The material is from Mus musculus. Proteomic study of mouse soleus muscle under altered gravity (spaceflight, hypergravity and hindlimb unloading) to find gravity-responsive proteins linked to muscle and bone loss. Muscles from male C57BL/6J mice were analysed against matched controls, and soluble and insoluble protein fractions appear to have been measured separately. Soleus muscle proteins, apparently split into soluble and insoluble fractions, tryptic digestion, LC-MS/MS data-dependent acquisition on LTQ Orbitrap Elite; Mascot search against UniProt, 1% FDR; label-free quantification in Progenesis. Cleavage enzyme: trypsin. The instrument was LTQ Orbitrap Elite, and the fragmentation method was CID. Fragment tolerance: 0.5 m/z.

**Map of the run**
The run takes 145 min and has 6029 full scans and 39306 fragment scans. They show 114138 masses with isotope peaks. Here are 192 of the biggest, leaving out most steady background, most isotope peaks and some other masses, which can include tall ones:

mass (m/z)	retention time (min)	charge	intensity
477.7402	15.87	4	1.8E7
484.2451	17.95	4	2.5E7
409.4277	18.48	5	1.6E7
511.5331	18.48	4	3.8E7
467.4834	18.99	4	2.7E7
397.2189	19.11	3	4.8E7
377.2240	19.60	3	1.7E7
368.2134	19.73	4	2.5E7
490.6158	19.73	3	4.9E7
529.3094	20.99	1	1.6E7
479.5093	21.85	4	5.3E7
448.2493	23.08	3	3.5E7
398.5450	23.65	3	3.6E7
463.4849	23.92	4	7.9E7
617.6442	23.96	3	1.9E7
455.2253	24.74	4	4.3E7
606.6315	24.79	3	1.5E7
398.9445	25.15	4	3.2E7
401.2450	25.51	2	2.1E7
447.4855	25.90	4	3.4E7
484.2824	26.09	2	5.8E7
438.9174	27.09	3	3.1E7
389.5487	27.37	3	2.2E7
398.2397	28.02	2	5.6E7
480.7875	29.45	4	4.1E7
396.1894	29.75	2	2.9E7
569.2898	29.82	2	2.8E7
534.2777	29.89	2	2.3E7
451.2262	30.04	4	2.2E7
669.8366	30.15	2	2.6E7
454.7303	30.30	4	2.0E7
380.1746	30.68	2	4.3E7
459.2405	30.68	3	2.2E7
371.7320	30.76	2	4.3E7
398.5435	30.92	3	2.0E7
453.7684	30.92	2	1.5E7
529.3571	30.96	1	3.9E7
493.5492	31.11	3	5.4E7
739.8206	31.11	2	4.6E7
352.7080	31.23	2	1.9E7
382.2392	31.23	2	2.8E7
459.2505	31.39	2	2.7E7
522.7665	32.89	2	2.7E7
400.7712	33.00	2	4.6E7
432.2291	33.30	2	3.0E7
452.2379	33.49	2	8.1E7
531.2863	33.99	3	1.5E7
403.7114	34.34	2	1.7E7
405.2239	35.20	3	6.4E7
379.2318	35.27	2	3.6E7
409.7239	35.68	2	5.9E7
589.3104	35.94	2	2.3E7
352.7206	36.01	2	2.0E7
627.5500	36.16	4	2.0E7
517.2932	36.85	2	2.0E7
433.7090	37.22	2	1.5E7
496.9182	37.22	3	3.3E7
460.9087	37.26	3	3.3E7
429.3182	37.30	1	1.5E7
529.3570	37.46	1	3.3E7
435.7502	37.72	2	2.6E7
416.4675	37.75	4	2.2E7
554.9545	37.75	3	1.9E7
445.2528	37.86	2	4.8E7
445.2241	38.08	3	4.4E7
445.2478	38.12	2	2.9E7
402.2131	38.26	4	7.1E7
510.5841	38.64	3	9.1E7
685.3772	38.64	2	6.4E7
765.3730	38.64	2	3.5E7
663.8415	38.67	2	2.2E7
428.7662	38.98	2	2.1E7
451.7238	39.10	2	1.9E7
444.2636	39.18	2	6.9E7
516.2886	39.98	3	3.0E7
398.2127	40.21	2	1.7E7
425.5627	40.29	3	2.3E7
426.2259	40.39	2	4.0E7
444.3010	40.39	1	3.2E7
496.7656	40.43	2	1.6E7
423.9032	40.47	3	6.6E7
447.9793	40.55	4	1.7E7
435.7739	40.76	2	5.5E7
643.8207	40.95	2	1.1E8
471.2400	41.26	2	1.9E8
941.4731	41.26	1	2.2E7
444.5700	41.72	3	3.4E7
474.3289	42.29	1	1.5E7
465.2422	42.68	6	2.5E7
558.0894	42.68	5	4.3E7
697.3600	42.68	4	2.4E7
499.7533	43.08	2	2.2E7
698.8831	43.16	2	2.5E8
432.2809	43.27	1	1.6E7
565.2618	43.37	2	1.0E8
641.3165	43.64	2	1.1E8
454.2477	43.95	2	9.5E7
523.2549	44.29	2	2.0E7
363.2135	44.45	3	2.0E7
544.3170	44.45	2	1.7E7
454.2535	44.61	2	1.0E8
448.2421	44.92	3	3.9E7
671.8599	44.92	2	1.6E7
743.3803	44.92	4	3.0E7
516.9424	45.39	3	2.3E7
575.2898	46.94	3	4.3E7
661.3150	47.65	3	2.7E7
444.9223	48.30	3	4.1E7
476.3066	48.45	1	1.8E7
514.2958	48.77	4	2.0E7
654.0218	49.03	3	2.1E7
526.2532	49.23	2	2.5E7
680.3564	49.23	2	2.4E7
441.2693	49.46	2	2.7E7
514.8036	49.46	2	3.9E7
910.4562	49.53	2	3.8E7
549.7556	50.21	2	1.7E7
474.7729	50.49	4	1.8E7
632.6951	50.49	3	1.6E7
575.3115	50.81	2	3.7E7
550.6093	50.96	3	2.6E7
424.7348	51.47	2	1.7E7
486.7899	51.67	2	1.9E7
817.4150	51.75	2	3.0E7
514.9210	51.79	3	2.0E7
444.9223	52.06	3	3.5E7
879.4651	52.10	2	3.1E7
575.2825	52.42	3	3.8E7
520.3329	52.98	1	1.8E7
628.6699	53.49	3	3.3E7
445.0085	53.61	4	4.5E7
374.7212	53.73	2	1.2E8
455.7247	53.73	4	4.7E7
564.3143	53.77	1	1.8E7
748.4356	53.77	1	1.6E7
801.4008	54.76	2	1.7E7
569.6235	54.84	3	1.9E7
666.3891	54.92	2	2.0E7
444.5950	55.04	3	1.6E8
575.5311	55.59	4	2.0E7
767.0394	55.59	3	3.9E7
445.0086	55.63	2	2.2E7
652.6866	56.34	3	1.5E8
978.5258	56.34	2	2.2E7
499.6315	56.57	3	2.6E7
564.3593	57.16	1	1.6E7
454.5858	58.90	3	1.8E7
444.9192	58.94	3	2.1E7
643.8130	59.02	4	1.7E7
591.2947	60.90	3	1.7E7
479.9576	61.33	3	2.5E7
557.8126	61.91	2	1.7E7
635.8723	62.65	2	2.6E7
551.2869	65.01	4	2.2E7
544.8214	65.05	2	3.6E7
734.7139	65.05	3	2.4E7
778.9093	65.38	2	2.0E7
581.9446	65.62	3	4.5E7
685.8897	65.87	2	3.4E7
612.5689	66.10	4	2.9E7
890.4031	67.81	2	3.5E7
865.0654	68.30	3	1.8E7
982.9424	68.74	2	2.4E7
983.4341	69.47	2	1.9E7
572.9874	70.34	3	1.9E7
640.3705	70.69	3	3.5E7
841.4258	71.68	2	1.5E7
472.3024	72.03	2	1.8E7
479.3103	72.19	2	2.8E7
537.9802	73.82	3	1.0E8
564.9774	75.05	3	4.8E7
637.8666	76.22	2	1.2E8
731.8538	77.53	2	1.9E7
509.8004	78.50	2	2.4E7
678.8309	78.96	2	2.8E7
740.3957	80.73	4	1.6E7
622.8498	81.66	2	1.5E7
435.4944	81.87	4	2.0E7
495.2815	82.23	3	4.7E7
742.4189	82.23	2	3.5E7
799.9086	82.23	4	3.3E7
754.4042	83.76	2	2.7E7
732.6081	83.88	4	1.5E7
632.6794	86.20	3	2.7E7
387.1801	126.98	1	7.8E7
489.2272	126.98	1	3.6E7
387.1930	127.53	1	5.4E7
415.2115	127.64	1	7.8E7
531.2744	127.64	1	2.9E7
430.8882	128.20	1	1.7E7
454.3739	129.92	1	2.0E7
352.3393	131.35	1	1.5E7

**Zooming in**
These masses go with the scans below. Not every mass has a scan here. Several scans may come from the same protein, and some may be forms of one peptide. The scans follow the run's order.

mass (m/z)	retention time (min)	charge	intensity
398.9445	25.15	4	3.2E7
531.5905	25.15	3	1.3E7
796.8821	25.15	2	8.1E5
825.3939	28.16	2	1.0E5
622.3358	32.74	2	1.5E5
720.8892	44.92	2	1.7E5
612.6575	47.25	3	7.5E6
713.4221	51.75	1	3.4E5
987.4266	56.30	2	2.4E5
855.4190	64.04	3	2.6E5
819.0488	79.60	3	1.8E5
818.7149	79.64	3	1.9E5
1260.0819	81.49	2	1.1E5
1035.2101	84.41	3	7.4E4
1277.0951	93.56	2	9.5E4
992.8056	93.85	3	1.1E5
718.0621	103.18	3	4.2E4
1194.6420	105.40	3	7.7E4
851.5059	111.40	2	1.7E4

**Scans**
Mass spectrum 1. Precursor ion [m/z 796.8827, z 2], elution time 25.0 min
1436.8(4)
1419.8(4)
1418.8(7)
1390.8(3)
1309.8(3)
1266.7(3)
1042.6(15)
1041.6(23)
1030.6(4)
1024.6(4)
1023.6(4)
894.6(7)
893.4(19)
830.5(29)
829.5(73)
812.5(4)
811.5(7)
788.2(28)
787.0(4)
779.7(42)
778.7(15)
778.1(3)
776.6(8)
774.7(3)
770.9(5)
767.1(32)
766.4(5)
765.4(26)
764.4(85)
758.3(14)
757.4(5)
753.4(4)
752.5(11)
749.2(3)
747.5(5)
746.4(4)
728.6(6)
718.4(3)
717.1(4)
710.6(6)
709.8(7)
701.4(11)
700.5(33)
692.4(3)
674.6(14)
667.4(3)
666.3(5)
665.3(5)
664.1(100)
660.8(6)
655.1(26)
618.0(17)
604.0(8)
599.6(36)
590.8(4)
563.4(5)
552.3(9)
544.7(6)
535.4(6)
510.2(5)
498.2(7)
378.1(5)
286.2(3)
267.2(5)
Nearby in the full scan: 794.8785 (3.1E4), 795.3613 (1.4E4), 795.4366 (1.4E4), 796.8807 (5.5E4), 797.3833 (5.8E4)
Putative IDs: {"HEERPDEHGFIAR": 0.99}
Marked peaks: 267.2 b2; 378.1 b3-H2O; 552.3 b4; 563.4 y5; 599.6 y10^2; 618.0 b10^2; 655.1 y11-H2O^2; 664.1 y11^2; 674.6 b11^2; 700.5 y6; 701.4 y6 13C; 746.4 b6-H2O; 747.5 b6-NH3; 764.4 b6; 765.4 b6 13C; 788.2 p-H2O^2; 811.5 y7-H2O; 829.5 y7; 830.5 y7 13C; 893.4 b7; 894.6 b7 13C; 1023.6 y9-H2O; 1030.6 b8; 1041.6 y9; 1042.6 y9 13C; 1309.8 y11-NH3; 1390.8 a12

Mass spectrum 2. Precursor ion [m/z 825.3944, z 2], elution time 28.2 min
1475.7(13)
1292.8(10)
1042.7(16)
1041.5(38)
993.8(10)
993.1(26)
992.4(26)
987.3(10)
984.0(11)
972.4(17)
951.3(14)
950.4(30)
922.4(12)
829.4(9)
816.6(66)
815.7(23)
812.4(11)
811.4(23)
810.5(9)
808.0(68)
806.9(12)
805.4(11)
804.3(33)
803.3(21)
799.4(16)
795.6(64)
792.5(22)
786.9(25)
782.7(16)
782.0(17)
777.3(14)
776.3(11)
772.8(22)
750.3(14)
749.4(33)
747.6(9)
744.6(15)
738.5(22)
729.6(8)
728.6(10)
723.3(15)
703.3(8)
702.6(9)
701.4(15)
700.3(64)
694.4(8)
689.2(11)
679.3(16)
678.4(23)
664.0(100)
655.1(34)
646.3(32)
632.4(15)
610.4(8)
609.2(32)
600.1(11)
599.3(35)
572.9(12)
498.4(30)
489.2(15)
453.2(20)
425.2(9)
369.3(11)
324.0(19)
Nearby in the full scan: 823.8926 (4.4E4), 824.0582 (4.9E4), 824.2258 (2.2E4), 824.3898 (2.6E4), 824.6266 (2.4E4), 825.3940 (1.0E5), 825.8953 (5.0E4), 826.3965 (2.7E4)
Putative IDs: {"[Carbamidomethyl]-HEERPDEHGFIAR": 0.45, "H[Carbamidomethyl]EERPDEHGFIAR": 0.40}
The doubt is over which residue is modified.
Marked peaks for the leading candidate: 324.0 b2; 425.2 a3; 453.2 b3; 489.2 y4-NH3; 572.9 b9^2; 599.3 y10^2; 609.2 b4; 646.3 b10^2; 664.0 y11^2; 678.4 a5; 700.3 y6; 701.4 y6 13C; 728.6 y12^2; 738.5 b12^2; 803.3 b6-H2O; 804.3 b6-NH3; 805.4 b6-NH3 13C; 811.4 y7-H2O; 816.6 p-H2O^2; 829.4 y7; 922.4 a7; 950.4 b7; 951.3 b7 13C; 1041.5 y9; 1475.7 b12

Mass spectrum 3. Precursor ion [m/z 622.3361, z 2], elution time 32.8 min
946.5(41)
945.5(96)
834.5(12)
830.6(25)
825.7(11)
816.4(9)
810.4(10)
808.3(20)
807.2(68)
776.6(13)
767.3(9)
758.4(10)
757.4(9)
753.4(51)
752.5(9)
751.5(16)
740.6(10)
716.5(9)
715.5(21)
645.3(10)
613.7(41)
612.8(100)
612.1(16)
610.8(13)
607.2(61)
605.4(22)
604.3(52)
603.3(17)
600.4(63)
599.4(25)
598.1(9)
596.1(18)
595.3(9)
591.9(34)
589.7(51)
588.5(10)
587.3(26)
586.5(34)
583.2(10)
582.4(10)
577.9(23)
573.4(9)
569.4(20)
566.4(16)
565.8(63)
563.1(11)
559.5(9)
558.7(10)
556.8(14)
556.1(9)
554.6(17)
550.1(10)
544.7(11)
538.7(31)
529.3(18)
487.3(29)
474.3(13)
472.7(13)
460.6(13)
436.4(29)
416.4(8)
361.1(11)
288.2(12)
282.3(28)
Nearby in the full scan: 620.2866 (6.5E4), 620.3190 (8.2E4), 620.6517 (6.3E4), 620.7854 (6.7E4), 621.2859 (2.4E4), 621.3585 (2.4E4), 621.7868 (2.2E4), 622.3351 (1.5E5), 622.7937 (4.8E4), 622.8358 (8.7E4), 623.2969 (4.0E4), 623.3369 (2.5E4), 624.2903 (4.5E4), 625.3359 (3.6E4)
Putative IDs: {"LK[Carbamidomethyl]DDEVAQLR": 0.70}
Marked peaks: 282.3 b2-NH3; 288.2 y2; 416.4 y3; 487.3 y4; 529.3 b4; 565.8 y9^2; 569.4 y5-NH3; 586.5 y5; 715.5 y6; 716.5 y6 13C; 757.4 b6; 810.4 b7-H2O; 830.6 y7; 945.5 y8; 946.5 y8 13C

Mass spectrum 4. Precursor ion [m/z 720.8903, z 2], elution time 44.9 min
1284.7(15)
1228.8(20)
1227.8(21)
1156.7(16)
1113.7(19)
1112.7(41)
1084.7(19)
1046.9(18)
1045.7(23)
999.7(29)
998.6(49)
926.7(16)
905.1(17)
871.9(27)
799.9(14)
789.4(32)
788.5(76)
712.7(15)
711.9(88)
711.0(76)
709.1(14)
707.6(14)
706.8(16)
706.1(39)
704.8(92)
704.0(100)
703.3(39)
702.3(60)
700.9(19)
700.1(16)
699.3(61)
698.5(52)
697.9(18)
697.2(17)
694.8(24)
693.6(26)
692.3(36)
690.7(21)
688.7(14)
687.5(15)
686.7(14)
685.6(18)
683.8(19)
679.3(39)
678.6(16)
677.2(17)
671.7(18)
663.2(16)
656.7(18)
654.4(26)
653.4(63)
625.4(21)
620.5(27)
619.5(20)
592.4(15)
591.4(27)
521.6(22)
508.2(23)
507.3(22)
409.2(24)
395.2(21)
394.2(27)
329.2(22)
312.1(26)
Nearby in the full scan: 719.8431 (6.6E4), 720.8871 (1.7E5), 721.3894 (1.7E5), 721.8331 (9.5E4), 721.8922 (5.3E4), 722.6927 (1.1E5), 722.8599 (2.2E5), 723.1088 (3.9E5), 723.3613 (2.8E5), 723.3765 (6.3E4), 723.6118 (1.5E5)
Putative IDs: {"[Carbamidomethyl]-RASAPLPGFSAPGR": 0.30}
Marked peaks: 312.1 y3-NH3; 329.2 y3; 625.4 a6; 653.4 b6; 654.4 b6 13C; 711.9 p-H2O^2; 788.5 y8; 789.4 y8 13C; 998.6 y10; 999.7 y10 13C; 1112.7 b11; 1113.7 b11 13C; 1156.7 y12; 1227.8 y13; 1228.8 y13 13C

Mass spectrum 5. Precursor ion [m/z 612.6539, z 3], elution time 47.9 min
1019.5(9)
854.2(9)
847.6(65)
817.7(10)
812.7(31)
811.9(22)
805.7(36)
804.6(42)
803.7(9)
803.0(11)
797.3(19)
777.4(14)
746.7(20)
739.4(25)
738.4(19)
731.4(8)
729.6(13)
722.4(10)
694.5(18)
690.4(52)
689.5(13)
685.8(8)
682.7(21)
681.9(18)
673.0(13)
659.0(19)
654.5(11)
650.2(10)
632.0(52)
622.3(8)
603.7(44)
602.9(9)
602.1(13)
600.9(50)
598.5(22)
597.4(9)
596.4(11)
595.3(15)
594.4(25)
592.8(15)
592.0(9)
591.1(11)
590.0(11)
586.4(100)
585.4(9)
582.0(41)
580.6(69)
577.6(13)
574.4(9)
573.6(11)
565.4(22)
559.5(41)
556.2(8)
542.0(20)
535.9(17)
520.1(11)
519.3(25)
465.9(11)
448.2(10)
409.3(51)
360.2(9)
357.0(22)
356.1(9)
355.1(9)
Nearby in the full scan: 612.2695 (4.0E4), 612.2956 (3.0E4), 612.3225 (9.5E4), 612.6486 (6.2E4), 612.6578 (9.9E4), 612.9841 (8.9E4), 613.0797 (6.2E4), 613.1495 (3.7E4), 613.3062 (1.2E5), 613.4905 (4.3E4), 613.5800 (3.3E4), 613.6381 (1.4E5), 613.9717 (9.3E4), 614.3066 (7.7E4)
Putative IDs: {"VIM[Oxidation]ITGDNKGTAVAIC[Carbamidomethyl]R as its M+1 isotope": 0.90}
Marked peaks: 360.2 b3; 448.2 y3; 519.3 y4; 520.1 y4 13C; 556.2 b5-H2O; 659.0 b13^2; 689.5 y6; 694.5 b14^2; 847.6 y8

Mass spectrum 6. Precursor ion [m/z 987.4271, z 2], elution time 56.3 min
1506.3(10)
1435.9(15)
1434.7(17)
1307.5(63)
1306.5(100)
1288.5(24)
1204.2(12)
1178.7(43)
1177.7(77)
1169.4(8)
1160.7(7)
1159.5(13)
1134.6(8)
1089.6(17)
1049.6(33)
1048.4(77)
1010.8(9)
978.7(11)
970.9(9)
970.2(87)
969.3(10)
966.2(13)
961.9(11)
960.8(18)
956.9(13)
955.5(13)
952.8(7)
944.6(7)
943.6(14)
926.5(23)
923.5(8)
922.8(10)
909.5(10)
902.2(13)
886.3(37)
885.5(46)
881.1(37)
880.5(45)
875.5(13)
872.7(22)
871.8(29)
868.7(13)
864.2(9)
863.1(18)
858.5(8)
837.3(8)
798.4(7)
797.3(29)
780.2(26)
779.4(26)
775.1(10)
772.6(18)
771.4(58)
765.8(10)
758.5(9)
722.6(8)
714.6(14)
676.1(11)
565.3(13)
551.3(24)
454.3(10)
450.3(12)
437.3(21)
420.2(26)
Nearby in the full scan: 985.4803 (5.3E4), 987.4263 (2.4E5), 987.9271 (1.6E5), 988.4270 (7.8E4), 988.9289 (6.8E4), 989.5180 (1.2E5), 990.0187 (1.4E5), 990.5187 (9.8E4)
Putative IDs: not identified

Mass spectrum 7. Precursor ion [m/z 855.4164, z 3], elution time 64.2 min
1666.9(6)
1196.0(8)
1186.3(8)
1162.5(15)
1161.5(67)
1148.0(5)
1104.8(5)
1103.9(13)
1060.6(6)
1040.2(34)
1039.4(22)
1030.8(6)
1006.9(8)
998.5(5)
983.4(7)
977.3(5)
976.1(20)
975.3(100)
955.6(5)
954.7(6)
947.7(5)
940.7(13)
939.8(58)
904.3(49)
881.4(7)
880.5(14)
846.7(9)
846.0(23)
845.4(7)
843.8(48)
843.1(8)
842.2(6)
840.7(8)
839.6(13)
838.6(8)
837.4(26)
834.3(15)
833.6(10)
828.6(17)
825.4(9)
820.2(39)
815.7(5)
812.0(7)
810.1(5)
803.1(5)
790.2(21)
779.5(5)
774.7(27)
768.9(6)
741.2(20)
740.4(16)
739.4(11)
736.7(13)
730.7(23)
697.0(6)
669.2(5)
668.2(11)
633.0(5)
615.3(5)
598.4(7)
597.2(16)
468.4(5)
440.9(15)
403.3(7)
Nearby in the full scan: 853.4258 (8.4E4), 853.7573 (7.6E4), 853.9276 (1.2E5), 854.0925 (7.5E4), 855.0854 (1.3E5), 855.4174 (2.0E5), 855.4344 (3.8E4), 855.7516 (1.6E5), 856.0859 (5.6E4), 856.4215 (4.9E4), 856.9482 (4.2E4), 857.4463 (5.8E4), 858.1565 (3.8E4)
Putative IDs: {"EIDQEAAVEVSQ[Deamidated]LRDPQHDLDR": 0.55, "EIDQEAAVEVSQLRDPQHDLDR as its M+1 isotope": 0.20}
Marked peaks for the leading candidate: 403.3 y3; 440.9 y7^2; 597.2 b5-H2O; 598.4 b5-H2O 13C; 615.3 b5; 633.0 y10^2; 668.2 b6-H2O; 730.7 y19-H2O^3 or y19-NH3^3; 736.7 y19^3; 739.4 b7-H2O; 741.2 y12^2; 774.7 y20^3; 790.2 y13^2; 834.3 b15-H2O^2 or b15-NH3^2; 843.1 b15^2; 846.0 y14-H2O^2; 880.5 y7; 881.4 y7 13C; 904.3 y15^2; 939.8 y16^2; 975.3 y17^2; 1040.2 y18^2; 1103.9 y19^2; 1161.5 y20^2; 1666.9 b15-H2O

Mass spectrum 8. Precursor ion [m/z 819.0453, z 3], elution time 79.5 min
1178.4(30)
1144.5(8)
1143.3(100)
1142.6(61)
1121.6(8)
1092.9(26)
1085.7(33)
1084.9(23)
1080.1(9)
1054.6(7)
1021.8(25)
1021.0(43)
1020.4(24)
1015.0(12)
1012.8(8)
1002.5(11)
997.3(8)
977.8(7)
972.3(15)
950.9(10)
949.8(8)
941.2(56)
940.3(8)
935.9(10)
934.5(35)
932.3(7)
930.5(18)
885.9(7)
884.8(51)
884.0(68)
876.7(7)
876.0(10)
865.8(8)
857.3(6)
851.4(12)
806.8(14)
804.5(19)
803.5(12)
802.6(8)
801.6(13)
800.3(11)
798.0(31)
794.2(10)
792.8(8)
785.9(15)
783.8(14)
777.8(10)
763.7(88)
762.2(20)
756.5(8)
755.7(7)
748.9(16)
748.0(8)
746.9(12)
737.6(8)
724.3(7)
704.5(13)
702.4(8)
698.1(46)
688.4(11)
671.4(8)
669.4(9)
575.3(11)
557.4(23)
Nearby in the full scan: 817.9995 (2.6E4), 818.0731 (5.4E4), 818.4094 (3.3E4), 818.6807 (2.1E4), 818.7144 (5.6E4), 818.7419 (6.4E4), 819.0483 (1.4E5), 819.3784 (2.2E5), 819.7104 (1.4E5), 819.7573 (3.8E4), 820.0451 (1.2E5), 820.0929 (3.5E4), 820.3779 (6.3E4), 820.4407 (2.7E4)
Putative IDs: {"VADEC[Carbamidomethyl]IQ[Deamidated]IMGGMGFMKEPGVER": 0.65, "VADEC[Carbamidomethyl]IQIMGGMGFMKEPGVER as its M+1 isotope": 0.20}
Deamidation and a 13C precursor both add about 1 Da.
Marked peaks for the leading candidate: 557.4 y5; 575.3 b5; 669.4 y12^2 or y6-NH3; 688.4 b6; 698.1 y13^2; 724.3 y19^3; 763.7 y14^2; 884.8 y16^2; 930.5 b8; 941.2 y17^2; 1021.0 y18^2; 1085.7 y19^2; 1143.3 y20^2; 1178.4 y21^2

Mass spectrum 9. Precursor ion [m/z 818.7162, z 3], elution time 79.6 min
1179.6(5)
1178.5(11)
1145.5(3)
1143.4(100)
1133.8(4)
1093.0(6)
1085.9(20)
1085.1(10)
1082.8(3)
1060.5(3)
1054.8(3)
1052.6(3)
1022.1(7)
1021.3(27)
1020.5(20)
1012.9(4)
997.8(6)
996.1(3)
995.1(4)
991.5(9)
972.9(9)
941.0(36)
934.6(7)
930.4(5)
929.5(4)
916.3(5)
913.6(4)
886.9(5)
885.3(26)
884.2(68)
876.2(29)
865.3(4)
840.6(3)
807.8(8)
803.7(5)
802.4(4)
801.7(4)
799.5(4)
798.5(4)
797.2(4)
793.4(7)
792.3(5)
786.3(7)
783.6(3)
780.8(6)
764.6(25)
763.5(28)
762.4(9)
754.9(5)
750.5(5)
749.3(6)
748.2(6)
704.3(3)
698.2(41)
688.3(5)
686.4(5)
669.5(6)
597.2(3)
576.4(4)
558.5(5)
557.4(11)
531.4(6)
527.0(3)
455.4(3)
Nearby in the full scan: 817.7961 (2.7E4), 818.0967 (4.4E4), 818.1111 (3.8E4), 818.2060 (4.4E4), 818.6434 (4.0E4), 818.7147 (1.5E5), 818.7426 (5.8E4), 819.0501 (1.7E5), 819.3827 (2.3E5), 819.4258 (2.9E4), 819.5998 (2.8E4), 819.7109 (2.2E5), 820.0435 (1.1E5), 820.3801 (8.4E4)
Putative IDs: {"VADEC[Carbamidomethyl]IQIMGGMGFMKEPGVER": 0.99}
Marked peaks: 557.4 y5; 558.5 y5 13C; 686.4 y6; 688.3 b6; 698.2 y13^2; 762.4 y20^3; 763.5 y14^2; 876.2 b16-H2O^2; 884.2 y16^2; 929.5 b8; 1020.5 y18^2; 1060.5 b9; 1085.1 y19^2; 1178.5 y21^2

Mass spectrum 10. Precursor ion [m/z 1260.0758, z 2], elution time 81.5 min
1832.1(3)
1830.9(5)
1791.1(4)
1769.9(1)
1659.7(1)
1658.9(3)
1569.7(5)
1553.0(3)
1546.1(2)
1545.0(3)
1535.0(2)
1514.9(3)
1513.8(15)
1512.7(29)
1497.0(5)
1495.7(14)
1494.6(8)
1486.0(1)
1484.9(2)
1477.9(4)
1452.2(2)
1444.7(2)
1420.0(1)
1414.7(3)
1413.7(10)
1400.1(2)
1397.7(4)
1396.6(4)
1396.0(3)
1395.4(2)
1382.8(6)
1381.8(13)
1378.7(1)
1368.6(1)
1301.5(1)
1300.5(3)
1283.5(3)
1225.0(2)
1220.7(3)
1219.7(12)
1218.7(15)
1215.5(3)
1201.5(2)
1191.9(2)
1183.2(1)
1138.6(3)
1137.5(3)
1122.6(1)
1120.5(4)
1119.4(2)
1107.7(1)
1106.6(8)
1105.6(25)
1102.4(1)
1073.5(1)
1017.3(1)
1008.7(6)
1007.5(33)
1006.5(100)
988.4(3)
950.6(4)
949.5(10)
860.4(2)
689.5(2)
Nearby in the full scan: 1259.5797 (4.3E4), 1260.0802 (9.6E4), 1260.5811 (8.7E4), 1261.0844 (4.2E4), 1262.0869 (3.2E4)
Putative IDs: {"VTGDEWGDNYYLVGPYTEQGVR as its M+1 isotope": 0.90}
Marked peaks: 689.5 y6; 860.4 b8; 949.5 y8; 950.6 y8 13C; 988.4 y9-H2O; 1006.5 y9; 1007.5 y9 13C; 1105.6 y10; 1106.6 y10 13C; 1119.4 b10-H2O; 1120.5 b10-NH3; 1137.5 b10; 1138.6 b10 13C; 1218.7 y11; 1219.7 y11 13C; 1283.5 b11-NH3; 1300.5 b11; 1301.5 b11 13C; 1381.8 y12; 1382.8 y12 13C; 1396.6 b12-NH3; 1397.7 b12-NH3 13C; 1413.7 b12; 1414.7 b12 13C; 1494.6 b13-H2O; 1495.7 b13-NH3; 1512.7 b13; 1513.8 b13 13C; 1569.7 b14; 1658.9 y14; 1659.7 y14 13C; 1830.9 y16

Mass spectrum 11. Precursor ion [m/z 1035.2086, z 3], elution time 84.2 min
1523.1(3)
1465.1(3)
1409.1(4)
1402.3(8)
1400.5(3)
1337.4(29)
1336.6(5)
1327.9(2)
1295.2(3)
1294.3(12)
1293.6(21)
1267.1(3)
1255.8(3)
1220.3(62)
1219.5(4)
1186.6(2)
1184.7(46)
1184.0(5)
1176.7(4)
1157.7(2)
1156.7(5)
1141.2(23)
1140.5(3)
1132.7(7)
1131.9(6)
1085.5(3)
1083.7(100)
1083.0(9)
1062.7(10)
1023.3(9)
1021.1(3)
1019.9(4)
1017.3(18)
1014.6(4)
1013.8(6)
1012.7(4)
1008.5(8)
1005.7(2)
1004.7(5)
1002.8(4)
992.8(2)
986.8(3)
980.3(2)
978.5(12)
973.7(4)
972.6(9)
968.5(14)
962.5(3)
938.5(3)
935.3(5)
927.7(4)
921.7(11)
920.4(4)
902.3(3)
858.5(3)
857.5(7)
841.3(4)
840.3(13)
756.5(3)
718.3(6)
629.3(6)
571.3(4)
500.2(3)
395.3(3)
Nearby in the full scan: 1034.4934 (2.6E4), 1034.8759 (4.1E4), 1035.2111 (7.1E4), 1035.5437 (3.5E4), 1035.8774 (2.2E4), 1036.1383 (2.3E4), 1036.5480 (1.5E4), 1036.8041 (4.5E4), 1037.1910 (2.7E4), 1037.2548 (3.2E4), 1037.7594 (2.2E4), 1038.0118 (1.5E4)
Putative IDs: {"EATESFASDPILYRPVAVALDTK[Carboxymethyl]GPEIR": 0.70}
Marked peaks: 500.2 b5-H2O; 571.3 y5; 718.3 b7-H2O; 840.3 y15^2 or y7-H2O; 920.4 b9-H2O; 938.5 b9; 968.5 y26^3; 978.5 y17^2; 1017.3 b10-H2O; 1083.7 y19^2; 1141.2 y20^2; 1184.7 y21^2; 1220.3 y22^2; 1267.1 b23^2; 1293.6 y23^2; 1337.4 y24^2

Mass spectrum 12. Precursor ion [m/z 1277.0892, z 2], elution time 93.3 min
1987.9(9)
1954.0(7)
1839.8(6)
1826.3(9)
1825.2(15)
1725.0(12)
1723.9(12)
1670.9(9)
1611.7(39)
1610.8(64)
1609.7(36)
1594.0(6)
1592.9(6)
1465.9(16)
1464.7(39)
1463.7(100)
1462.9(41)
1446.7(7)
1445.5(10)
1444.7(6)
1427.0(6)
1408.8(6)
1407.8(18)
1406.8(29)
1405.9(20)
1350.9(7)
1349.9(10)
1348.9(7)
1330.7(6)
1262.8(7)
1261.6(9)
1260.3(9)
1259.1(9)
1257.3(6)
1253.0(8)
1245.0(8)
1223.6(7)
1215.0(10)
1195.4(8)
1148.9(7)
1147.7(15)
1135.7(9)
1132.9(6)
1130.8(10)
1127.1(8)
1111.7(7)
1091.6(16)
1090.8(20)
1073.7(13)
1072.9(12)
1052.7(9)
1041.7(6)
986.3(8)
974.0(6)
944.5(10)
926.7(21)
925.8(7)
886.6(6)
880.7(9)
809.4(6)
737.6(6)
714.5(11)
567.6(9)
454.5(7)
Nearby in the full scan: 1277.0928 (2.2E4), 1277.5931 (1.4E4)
Putative IDs: {"AVLTSQETLFGGSDC[Carbamidomethyl]TGN[Deamidated]FC[Carbamidomethyl]LFK": 0.50}
Marked peaks: 454.5 b5-H2O; 567.6 y4; 714.5 y5; 886.6 y7; 925.8 b9-H2O; 926.7 b9-NH3; 1041.7 y18^2; 1073.7 b10-NH3; 1090.8 b10; 1091.6 b10 13C; 1130.8 b11-NH3; 1135.7 y20^2; 1147.7 y9; 1148.9 y9 13C; 1262.8 y10; 1349.9 y11; 1350.9 y11 13C; 1406.8 b14; 1407.8 b14 13C; 1463.7 y13; 1464.7 y13 13C; 1592.9 y14-H2O; 1594.0 y14-H2O 13C; 1610.8 y14; 1611.7 y14 13C; 1723.9 y15; 1725.0 b17; 1954.0 y17

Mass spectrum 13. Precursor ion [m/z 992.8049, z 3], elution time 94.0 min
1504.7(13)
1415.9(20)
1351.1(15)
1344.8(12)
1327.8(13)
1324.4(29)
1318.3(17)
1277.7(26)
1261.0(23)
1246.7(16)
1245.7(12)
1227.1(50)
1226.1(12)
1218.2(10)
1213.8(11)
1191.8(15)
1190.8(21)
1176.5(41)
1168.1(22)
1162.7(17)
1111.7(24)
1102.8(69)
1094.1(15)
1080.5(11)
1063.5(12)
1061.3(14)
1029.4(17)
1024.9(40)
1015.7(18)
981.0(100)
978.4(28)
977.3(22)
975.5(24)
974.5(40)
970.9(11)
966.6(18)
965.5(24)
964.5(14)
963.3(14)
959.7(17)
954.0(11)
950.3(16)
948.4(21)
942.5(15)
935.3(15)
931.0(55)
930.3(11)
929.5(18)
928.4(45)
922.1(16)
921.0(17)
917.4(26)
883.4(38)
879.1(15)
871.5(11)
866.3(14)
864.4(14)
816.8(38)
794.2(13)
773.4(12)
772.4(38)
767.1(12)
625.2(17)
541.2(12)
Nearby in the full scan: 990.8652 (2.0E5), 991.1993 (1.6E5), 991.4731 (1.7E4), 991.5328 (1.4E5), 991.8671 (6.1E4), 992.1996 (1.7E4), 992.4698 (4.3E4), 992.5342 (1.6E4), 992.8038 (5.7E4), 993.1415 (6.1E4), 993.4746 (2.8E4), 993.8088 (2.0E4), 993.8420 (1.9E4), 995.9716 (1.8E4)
Putative IDs: {"DPTN[Deamidated]IKWGEAGAEYVVESTGVFTTM[Oxidation]EK": 0.65}
Marked peaks: 625.2 y5; 772.4 y6; 773.4 y6 13C; 816.8 b15^2; 871.5 y7; 928.4 y8; 929.5 y8 13C; 931.0 b17^2; 974.5 b18^2; 1024.9 b19^2; 1029.4 y9; 1061.3 y20^2; 1102.8 b21^2; 1176.5 b22^2; 1218.2 y22^2 or b23-H2O^2; 1227.1 b23^2; 1245.7 y11; 1277.7 b24^2; 1344.8 y12; 1351.1 b25^2; 1415.9 b26^2

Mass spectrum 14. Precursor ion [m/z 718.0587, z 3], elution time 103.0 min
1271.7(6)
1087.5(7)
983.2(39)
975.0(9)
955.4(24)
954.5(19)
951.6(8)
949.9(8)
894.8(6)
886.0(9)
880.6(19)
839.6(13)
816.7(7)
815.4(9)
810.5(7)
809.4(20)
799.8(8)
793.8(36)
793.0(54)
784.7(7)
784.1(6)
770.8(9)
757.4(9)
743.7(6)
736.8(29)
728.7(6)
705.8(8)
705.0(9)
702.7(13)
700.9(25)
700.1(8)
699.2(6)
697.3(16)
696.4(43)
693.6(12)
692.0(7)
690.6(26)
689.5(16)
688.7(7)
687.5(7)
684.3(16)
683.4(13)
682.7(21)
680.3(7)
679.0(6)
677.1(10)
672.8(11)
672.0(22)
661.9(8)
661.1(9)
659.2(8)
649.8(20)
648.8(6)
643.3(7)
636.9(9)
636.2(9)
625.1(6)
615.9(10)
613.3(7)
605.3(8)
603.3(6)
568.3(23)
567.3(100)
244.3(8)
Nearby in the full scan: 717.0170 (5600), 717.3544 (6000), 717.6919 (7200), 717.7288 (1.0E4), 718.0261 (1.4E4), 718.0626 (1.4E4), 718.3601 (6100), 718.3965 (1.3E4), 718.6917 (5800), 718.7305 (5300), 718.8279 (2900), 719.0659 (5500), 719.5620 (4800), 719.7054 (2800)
Putative IDs: {"GLKNVFDEAILAALEPPEPK as its M+1 isotope": 0.90}
Marked peaks: 244.3 y2; 567.3 y5; 568.3 y5 13C; 615.9 y12-H2O^2; 625.1 y12^2; 636.2 b12^2; 661.1 y18^3; 672.0 b13^2; 689.5 y13^2; 696.4 y6; 697.3 y6 13C; 728.7 b14^2; 757.4 b7-NH3; 784.1 b15-H2O^2; 793.0 b15^2; 809.4 y7; 810.5 y7 13C; 880.6 y8; 951.6 y9; 954.5 b18^2; 1087.5 b10; 1271.7 b12

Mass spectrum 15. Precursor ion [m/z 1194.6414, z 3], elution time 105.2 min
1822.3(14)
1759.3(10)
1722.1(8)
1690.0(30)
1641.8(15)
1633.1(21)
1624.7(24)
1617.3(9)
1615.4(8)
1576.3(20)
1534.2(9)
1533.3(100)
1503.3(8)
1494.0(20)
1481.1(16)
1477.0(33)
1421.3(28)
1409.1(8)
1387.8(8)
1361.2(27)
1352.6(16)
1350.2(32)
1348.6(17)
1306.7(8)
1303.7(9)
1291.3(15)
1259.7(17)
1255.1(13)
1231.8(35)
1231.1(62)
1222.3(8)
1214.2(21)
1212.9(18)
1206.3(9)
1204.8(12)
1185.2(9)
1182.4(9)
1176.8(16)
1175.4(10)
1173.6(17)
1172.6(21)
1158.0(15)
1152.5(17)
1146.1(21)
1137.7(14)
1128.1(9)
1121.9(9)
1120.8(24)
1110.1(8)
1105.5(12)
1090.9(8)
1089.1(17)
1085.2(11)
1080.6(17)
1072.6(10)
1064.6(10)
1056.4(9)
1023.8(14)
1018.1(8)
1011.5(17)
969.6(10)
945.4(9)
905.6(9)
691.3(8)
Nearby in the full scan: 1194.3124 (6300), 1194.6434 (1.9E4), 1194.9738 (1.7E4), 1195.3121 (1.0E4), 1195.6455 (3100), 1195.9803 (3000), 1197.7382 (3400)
Putative IDs: {"LIASVADDEAAVPNN[Deamidated]KITVVGVGQVGMAC[Carbamidomethyl]AISILGK": 0.15, "LIASVADDEAAVPNNKITVVGVGQ[Deamidated]VGMAC[Carbamidomethyl]AISILGK": 0.15, "LIASVADDEAAVPN[Deamidated]NKITVVGVGQVGMAC[Carbamidomethyl]AISILGK": 0.10, "LIASVADDEAAVPNNKITVVGVGQVGMAC[Carbamidomethyl]AISILGK as its M+1 isotope": 0.05}
Marked peaks for the leading candidate: 1011.5 b20^2; 1056.4 b11; 1080.6 b22-H2O^2; 1120.8 y11; 1121.9 y11 13C; 1182.4 b24^2; 1214.2 y24^2; 1231.8 b25^2; 1348.6 b14-H2O; 1361.2 b28^2; 1387.8 y14-NH3; 1477.0 b30^2; 1533.3 b31^2; 1690.0 b34^2

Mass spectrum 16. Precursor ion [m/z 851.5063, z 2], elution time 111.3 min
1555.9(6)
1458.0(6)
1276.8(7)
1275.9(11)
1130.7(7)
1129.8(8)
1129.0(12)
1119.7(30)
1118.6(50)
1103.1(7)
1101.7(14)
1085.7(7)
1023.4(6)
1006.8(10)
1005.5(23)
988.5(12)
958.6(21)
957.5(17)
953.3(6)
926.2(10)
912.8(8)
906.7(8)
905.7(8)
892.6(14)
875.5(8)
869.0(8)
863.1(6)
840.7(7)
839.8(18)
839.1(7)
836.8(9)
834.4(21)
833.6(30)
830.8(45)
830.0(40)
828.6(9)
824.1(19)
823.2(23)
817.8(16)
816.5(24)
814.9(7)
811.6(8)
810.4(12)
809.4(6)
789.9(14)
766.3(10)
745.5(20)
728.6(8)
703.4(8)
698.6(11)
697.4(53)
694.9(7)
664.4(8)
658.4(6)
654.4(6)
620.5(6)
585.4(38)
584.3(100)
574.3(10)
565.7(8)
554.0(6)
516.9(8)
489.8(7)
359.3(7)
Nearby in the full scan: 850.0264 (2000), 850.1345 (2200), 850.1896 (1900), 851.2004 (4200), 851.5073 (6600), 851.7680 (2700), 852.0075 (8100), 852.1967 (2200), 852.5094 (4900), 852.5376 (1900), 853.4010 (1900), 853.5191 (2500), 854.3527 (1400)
Putative IDs: unknown

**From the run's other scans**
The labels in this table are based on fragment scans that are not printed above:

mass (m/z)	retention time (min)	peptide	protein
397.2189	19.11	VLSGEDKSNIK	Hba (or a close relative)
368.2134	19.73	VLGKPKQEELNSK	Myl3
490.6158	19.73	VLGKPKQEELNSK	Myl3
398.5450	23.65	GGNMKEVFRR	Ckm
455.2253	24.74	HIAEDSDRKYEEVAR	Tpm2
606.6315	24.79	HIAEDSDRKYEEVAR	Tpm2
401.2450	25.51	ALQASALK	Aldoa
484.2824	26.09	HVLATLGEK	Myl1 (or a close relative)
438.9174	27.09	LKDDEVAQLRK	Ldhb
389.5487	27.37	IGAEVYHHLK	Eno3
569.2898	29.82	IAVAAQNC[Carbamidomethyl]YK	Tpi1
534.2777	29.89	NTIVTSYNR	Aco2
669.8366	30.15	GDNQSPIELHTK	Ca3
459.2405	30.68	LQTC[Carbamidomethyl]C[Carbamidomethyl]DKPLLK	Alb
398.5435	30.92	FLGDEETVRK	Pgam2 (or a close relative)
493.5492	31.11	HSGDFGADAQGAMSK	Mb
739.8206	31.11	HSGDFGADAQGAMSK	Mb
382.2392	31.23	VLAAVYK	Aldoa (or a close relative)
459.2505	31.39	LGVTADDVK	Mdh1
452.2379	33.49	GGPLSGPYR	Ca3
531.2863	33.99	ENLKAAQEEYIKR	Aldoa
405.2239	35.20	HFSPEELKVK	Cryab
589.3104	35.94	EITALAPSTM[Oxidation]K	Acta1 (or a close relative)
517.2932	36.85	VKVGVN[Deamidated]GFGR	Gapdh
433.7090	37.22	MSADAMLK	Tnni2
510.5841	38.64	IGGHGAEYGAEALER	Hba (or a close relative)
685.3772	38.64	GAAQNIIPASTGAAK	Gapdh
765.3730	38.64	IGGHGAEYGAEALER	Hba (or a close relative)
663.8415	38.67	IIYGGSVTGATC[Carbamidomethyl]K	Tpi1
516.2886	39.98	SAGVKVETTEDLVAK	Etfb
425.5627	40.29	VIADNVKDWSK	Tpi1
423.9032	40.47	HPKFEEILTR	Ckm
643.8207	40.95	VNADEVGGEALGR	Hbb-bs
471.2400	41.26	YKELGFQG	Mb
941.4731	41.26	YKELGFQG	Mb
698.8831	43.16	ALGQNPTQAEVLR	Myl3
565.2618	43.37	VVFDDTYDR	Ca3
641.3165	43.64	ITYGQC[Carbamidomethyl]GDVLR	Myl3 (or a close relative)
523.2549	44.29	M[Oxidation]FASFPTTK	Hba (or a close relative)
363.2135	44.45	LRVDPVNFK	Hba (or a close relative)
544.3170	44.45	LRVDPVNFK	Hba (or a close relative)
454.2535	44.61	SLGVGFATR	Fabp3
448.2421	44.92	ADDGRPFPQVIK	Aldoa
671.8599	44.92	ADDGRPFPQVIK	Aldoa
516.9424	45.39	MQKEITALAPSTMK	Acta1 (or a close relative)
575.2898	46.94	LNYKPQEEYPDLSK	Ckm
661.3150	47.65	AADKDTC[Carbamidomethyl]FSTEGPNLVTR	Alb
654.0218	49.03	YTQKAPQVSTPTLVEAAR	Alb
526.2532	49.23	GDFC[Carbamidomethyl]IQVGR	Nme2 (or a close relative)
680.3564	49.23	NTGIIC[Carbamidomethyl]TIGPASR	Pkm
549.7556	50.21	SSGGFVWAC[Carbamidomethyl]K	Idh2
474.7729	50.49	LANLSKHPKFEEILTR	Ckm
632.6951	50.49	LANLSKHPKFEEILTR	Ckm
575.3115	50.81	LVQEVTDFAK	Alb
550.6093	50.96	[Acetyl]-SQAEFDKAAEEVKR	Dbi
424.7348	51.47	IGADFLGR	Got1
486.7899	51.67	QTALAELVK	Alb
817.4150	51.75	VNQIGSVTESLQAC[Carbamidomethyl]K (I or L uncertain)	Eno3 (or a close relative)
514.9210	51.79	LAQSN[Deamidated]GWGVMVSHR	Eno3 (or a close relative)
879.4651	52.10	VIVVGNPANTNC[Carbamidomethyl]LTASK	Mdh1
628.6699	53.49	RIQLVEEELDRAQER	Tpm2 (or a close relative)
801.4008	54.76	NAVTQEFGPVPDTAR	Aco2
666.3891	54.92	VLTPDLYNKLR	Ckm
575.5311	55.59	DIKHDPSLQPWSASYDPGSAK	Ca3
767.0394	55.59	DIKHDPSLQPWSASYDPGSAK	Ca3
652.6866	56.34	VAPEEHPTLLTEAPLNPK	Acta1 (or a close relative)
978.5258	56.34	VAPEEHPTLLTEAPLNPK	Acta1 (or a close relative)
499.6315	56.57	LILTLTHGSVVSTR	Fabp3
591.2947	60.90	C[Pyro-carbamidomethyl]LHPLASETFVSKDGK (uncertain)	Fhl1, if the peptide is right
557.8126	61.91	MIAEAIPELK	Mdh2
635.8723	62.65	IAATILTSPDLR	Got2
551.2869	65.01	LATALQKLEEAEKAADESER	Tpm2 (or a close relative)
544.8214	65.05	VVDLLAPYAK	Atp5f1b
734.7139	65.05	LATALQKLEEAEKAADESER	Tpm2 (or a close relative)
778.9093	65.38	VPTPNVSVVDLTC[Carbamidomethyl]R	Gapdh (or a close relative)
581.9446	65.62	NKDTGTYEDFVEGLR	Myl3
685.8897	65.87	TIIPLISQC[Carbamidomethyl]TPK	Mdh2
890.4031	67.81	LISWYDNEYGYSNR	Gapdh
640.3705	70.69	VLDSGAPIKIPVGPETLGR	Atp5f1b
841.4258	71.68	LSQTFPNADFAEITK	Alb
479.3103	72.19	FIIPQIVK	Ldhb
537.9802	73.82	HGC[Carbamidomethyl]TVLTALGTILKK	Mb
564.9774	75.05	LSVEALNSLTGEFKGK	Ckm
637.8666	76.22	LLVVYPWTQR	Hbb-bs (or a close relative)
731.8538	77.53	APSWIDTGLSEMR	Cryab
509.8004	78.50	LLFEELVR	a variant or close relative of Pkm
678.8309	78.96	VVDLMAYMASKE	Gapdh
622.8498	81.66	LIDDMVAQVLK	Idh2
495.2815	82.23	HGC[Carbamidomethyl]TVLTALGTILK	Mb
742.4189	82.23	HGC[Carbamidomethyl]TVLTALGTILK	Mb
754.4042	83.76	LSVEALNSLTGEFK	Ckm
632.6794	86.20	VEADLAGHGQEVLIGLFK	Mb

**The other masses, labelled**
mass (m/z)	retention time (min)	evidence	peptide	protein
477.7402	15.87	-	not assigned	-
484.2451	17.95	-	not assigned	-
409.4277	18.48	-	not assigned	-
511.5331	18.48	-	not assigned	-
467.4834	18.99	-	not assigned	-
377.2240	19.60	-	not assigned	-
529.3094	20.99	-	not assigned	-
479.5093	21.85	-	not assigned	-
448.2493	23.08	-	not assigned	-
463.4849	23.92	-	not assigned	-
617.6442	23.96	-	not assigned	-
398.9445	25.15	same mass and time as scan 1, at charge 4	HEERPDEHGFIAR	Hspb6
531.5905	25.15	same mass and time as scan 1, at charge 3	HEERPDEHGFIAR	Hspb6
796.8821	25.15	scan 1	HEERPDEHGFIAR	Hspb6
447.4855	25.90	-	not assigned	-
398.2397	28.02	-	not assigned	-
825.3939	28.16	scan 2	[Carbamidomethyl]-HEERPDEHGFIAR (site uncertain)	Hspb6
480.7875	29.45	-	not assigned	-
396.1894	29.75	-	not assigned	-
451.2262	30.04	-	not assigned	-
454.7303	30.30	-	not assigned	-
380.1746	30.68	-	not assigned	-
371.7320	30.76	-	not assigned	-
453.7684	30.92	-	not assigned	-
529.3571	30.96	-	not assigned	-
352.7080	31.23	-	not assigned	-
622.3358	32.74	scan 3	LK[Carbamidomethyl]DDEVAQLR (uncertain)	Ldhb, if the peptide is right
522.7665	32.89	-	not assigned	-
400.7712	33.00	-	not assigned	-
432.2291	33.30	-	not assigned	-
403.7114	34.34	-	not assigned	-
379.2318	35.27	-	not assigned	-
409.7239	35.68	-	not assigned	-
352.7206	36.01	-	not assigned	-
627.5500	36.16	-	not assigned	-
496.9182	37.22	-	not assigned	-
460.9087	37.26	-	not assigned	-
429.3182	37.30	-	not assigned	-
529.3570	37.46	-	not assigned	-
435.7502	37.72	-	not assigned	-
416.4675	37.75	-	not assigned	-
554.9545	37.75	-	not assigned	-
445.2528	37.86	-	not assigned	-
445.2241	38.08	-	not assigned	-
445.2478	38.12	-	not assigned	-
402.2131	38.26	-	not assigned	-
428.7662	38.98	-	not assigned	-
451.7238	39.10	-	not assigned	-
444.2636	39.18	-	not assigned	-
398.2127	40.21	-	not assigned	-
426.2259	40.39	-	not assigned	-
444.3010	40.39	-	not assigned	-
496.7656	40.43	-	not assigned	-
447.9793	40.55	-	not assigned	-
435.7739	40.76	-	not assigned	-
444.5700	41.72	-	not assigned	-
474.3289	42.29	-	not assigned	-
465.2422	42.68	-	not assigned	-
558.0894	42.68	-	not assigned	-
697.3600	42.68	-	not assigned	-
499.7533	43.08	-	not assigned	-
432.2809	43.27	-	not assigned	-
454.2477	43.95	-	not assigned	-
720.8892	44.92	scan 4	[Carbamidomethyl]-RASAPLPGFSAPGR (only a guess)	Hspb6, if the peptide is right
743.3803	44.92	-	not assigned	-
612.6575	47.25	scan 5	VIM[Oxidation]ITGDNKGTAVAIC[Carbamidomethyl]R as its M+1 isotope	Atp2a2
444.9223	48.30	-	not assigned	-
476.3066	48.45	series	probably a PEG-type polymer or detergent, one of a series with steps of C2H4O	-
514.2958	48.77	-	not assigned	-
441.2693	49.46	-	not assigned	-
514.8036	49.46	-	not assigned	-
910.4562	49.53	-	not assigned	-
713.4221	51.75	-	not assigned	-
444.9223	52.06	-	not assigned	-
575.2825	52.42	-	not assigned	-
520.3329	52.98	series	probably a PEG-type polymer or detergent, one of a series with steps of C2H4O	-
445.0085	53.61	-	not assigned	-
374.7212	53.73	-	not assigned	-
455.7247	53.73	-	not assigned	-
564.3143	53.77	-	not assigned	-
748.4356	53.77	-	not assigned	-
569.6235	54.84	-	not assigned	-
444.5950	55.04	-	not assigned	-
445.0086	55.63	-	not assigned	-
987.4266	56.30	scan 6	not assigned	-
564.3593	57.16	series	probably a PEG-type polymer or detergent, one of a series with steps of C2H4O	-
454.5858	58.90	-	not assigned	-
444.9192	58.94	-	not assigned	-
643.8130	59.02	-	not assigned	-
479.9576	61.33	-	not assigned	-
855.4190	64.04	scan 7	EIDQEAAVEVSQ[Deamidated]LRDPQHDLDR (uncertain)	Uqcrfs1, if the peptide is right
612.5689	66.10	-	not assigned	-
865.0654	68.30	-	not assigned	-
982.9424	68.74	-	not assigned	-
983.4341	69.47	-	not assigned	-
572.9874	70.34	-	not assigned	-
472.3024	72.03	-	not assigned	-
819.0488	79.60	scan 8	VADEC[Carbamidomethyl]IQ[Deamidated]IMGGMGFMKEPGVER (uncertain)	Acadvl
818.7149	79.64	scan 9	VADEC[Carbamidomethyl]IQIMGGMGFMKEPGVER	Acadvl
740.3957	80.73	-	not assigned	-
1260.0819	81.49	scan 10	VTGDEWGDNYYLVGPYTEQGVR as its M+1 isotope	Gys1
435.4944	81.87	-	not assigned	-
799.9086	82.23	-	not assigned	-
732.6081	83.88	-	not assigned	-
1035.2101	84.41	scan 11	EATESFASDPILYRPVAVALDTK[Carboxymethyl]GPEIR (uncertain)	Pkm, if the peptide is right
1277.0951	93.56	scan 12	AVLTSQETLFGGSDC[Carbamidomethyl]TGN[Deamidated]FC[Carbamidomethyl]LFK (uncertain)	Tf, if the peptide is right
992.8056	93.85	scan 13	DPTN[Deamidated]IKWGEAGAEYVVESTGVFTTM[Oxidation]EK (uncertain)	Gapdh, if the peptide is right
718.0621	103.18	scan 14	GLKNVFDEAILAALEPPEPK as its M+1 isotope	Cdc42
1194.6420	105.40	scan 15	LIASVADDEAAVPNN[Deamidated]KITVVGVGQVGMAC[Carbamidomethyl]AISILGK (only a guess)	Ldhb, if the peptide is right
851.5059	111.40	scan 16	not assigned	-
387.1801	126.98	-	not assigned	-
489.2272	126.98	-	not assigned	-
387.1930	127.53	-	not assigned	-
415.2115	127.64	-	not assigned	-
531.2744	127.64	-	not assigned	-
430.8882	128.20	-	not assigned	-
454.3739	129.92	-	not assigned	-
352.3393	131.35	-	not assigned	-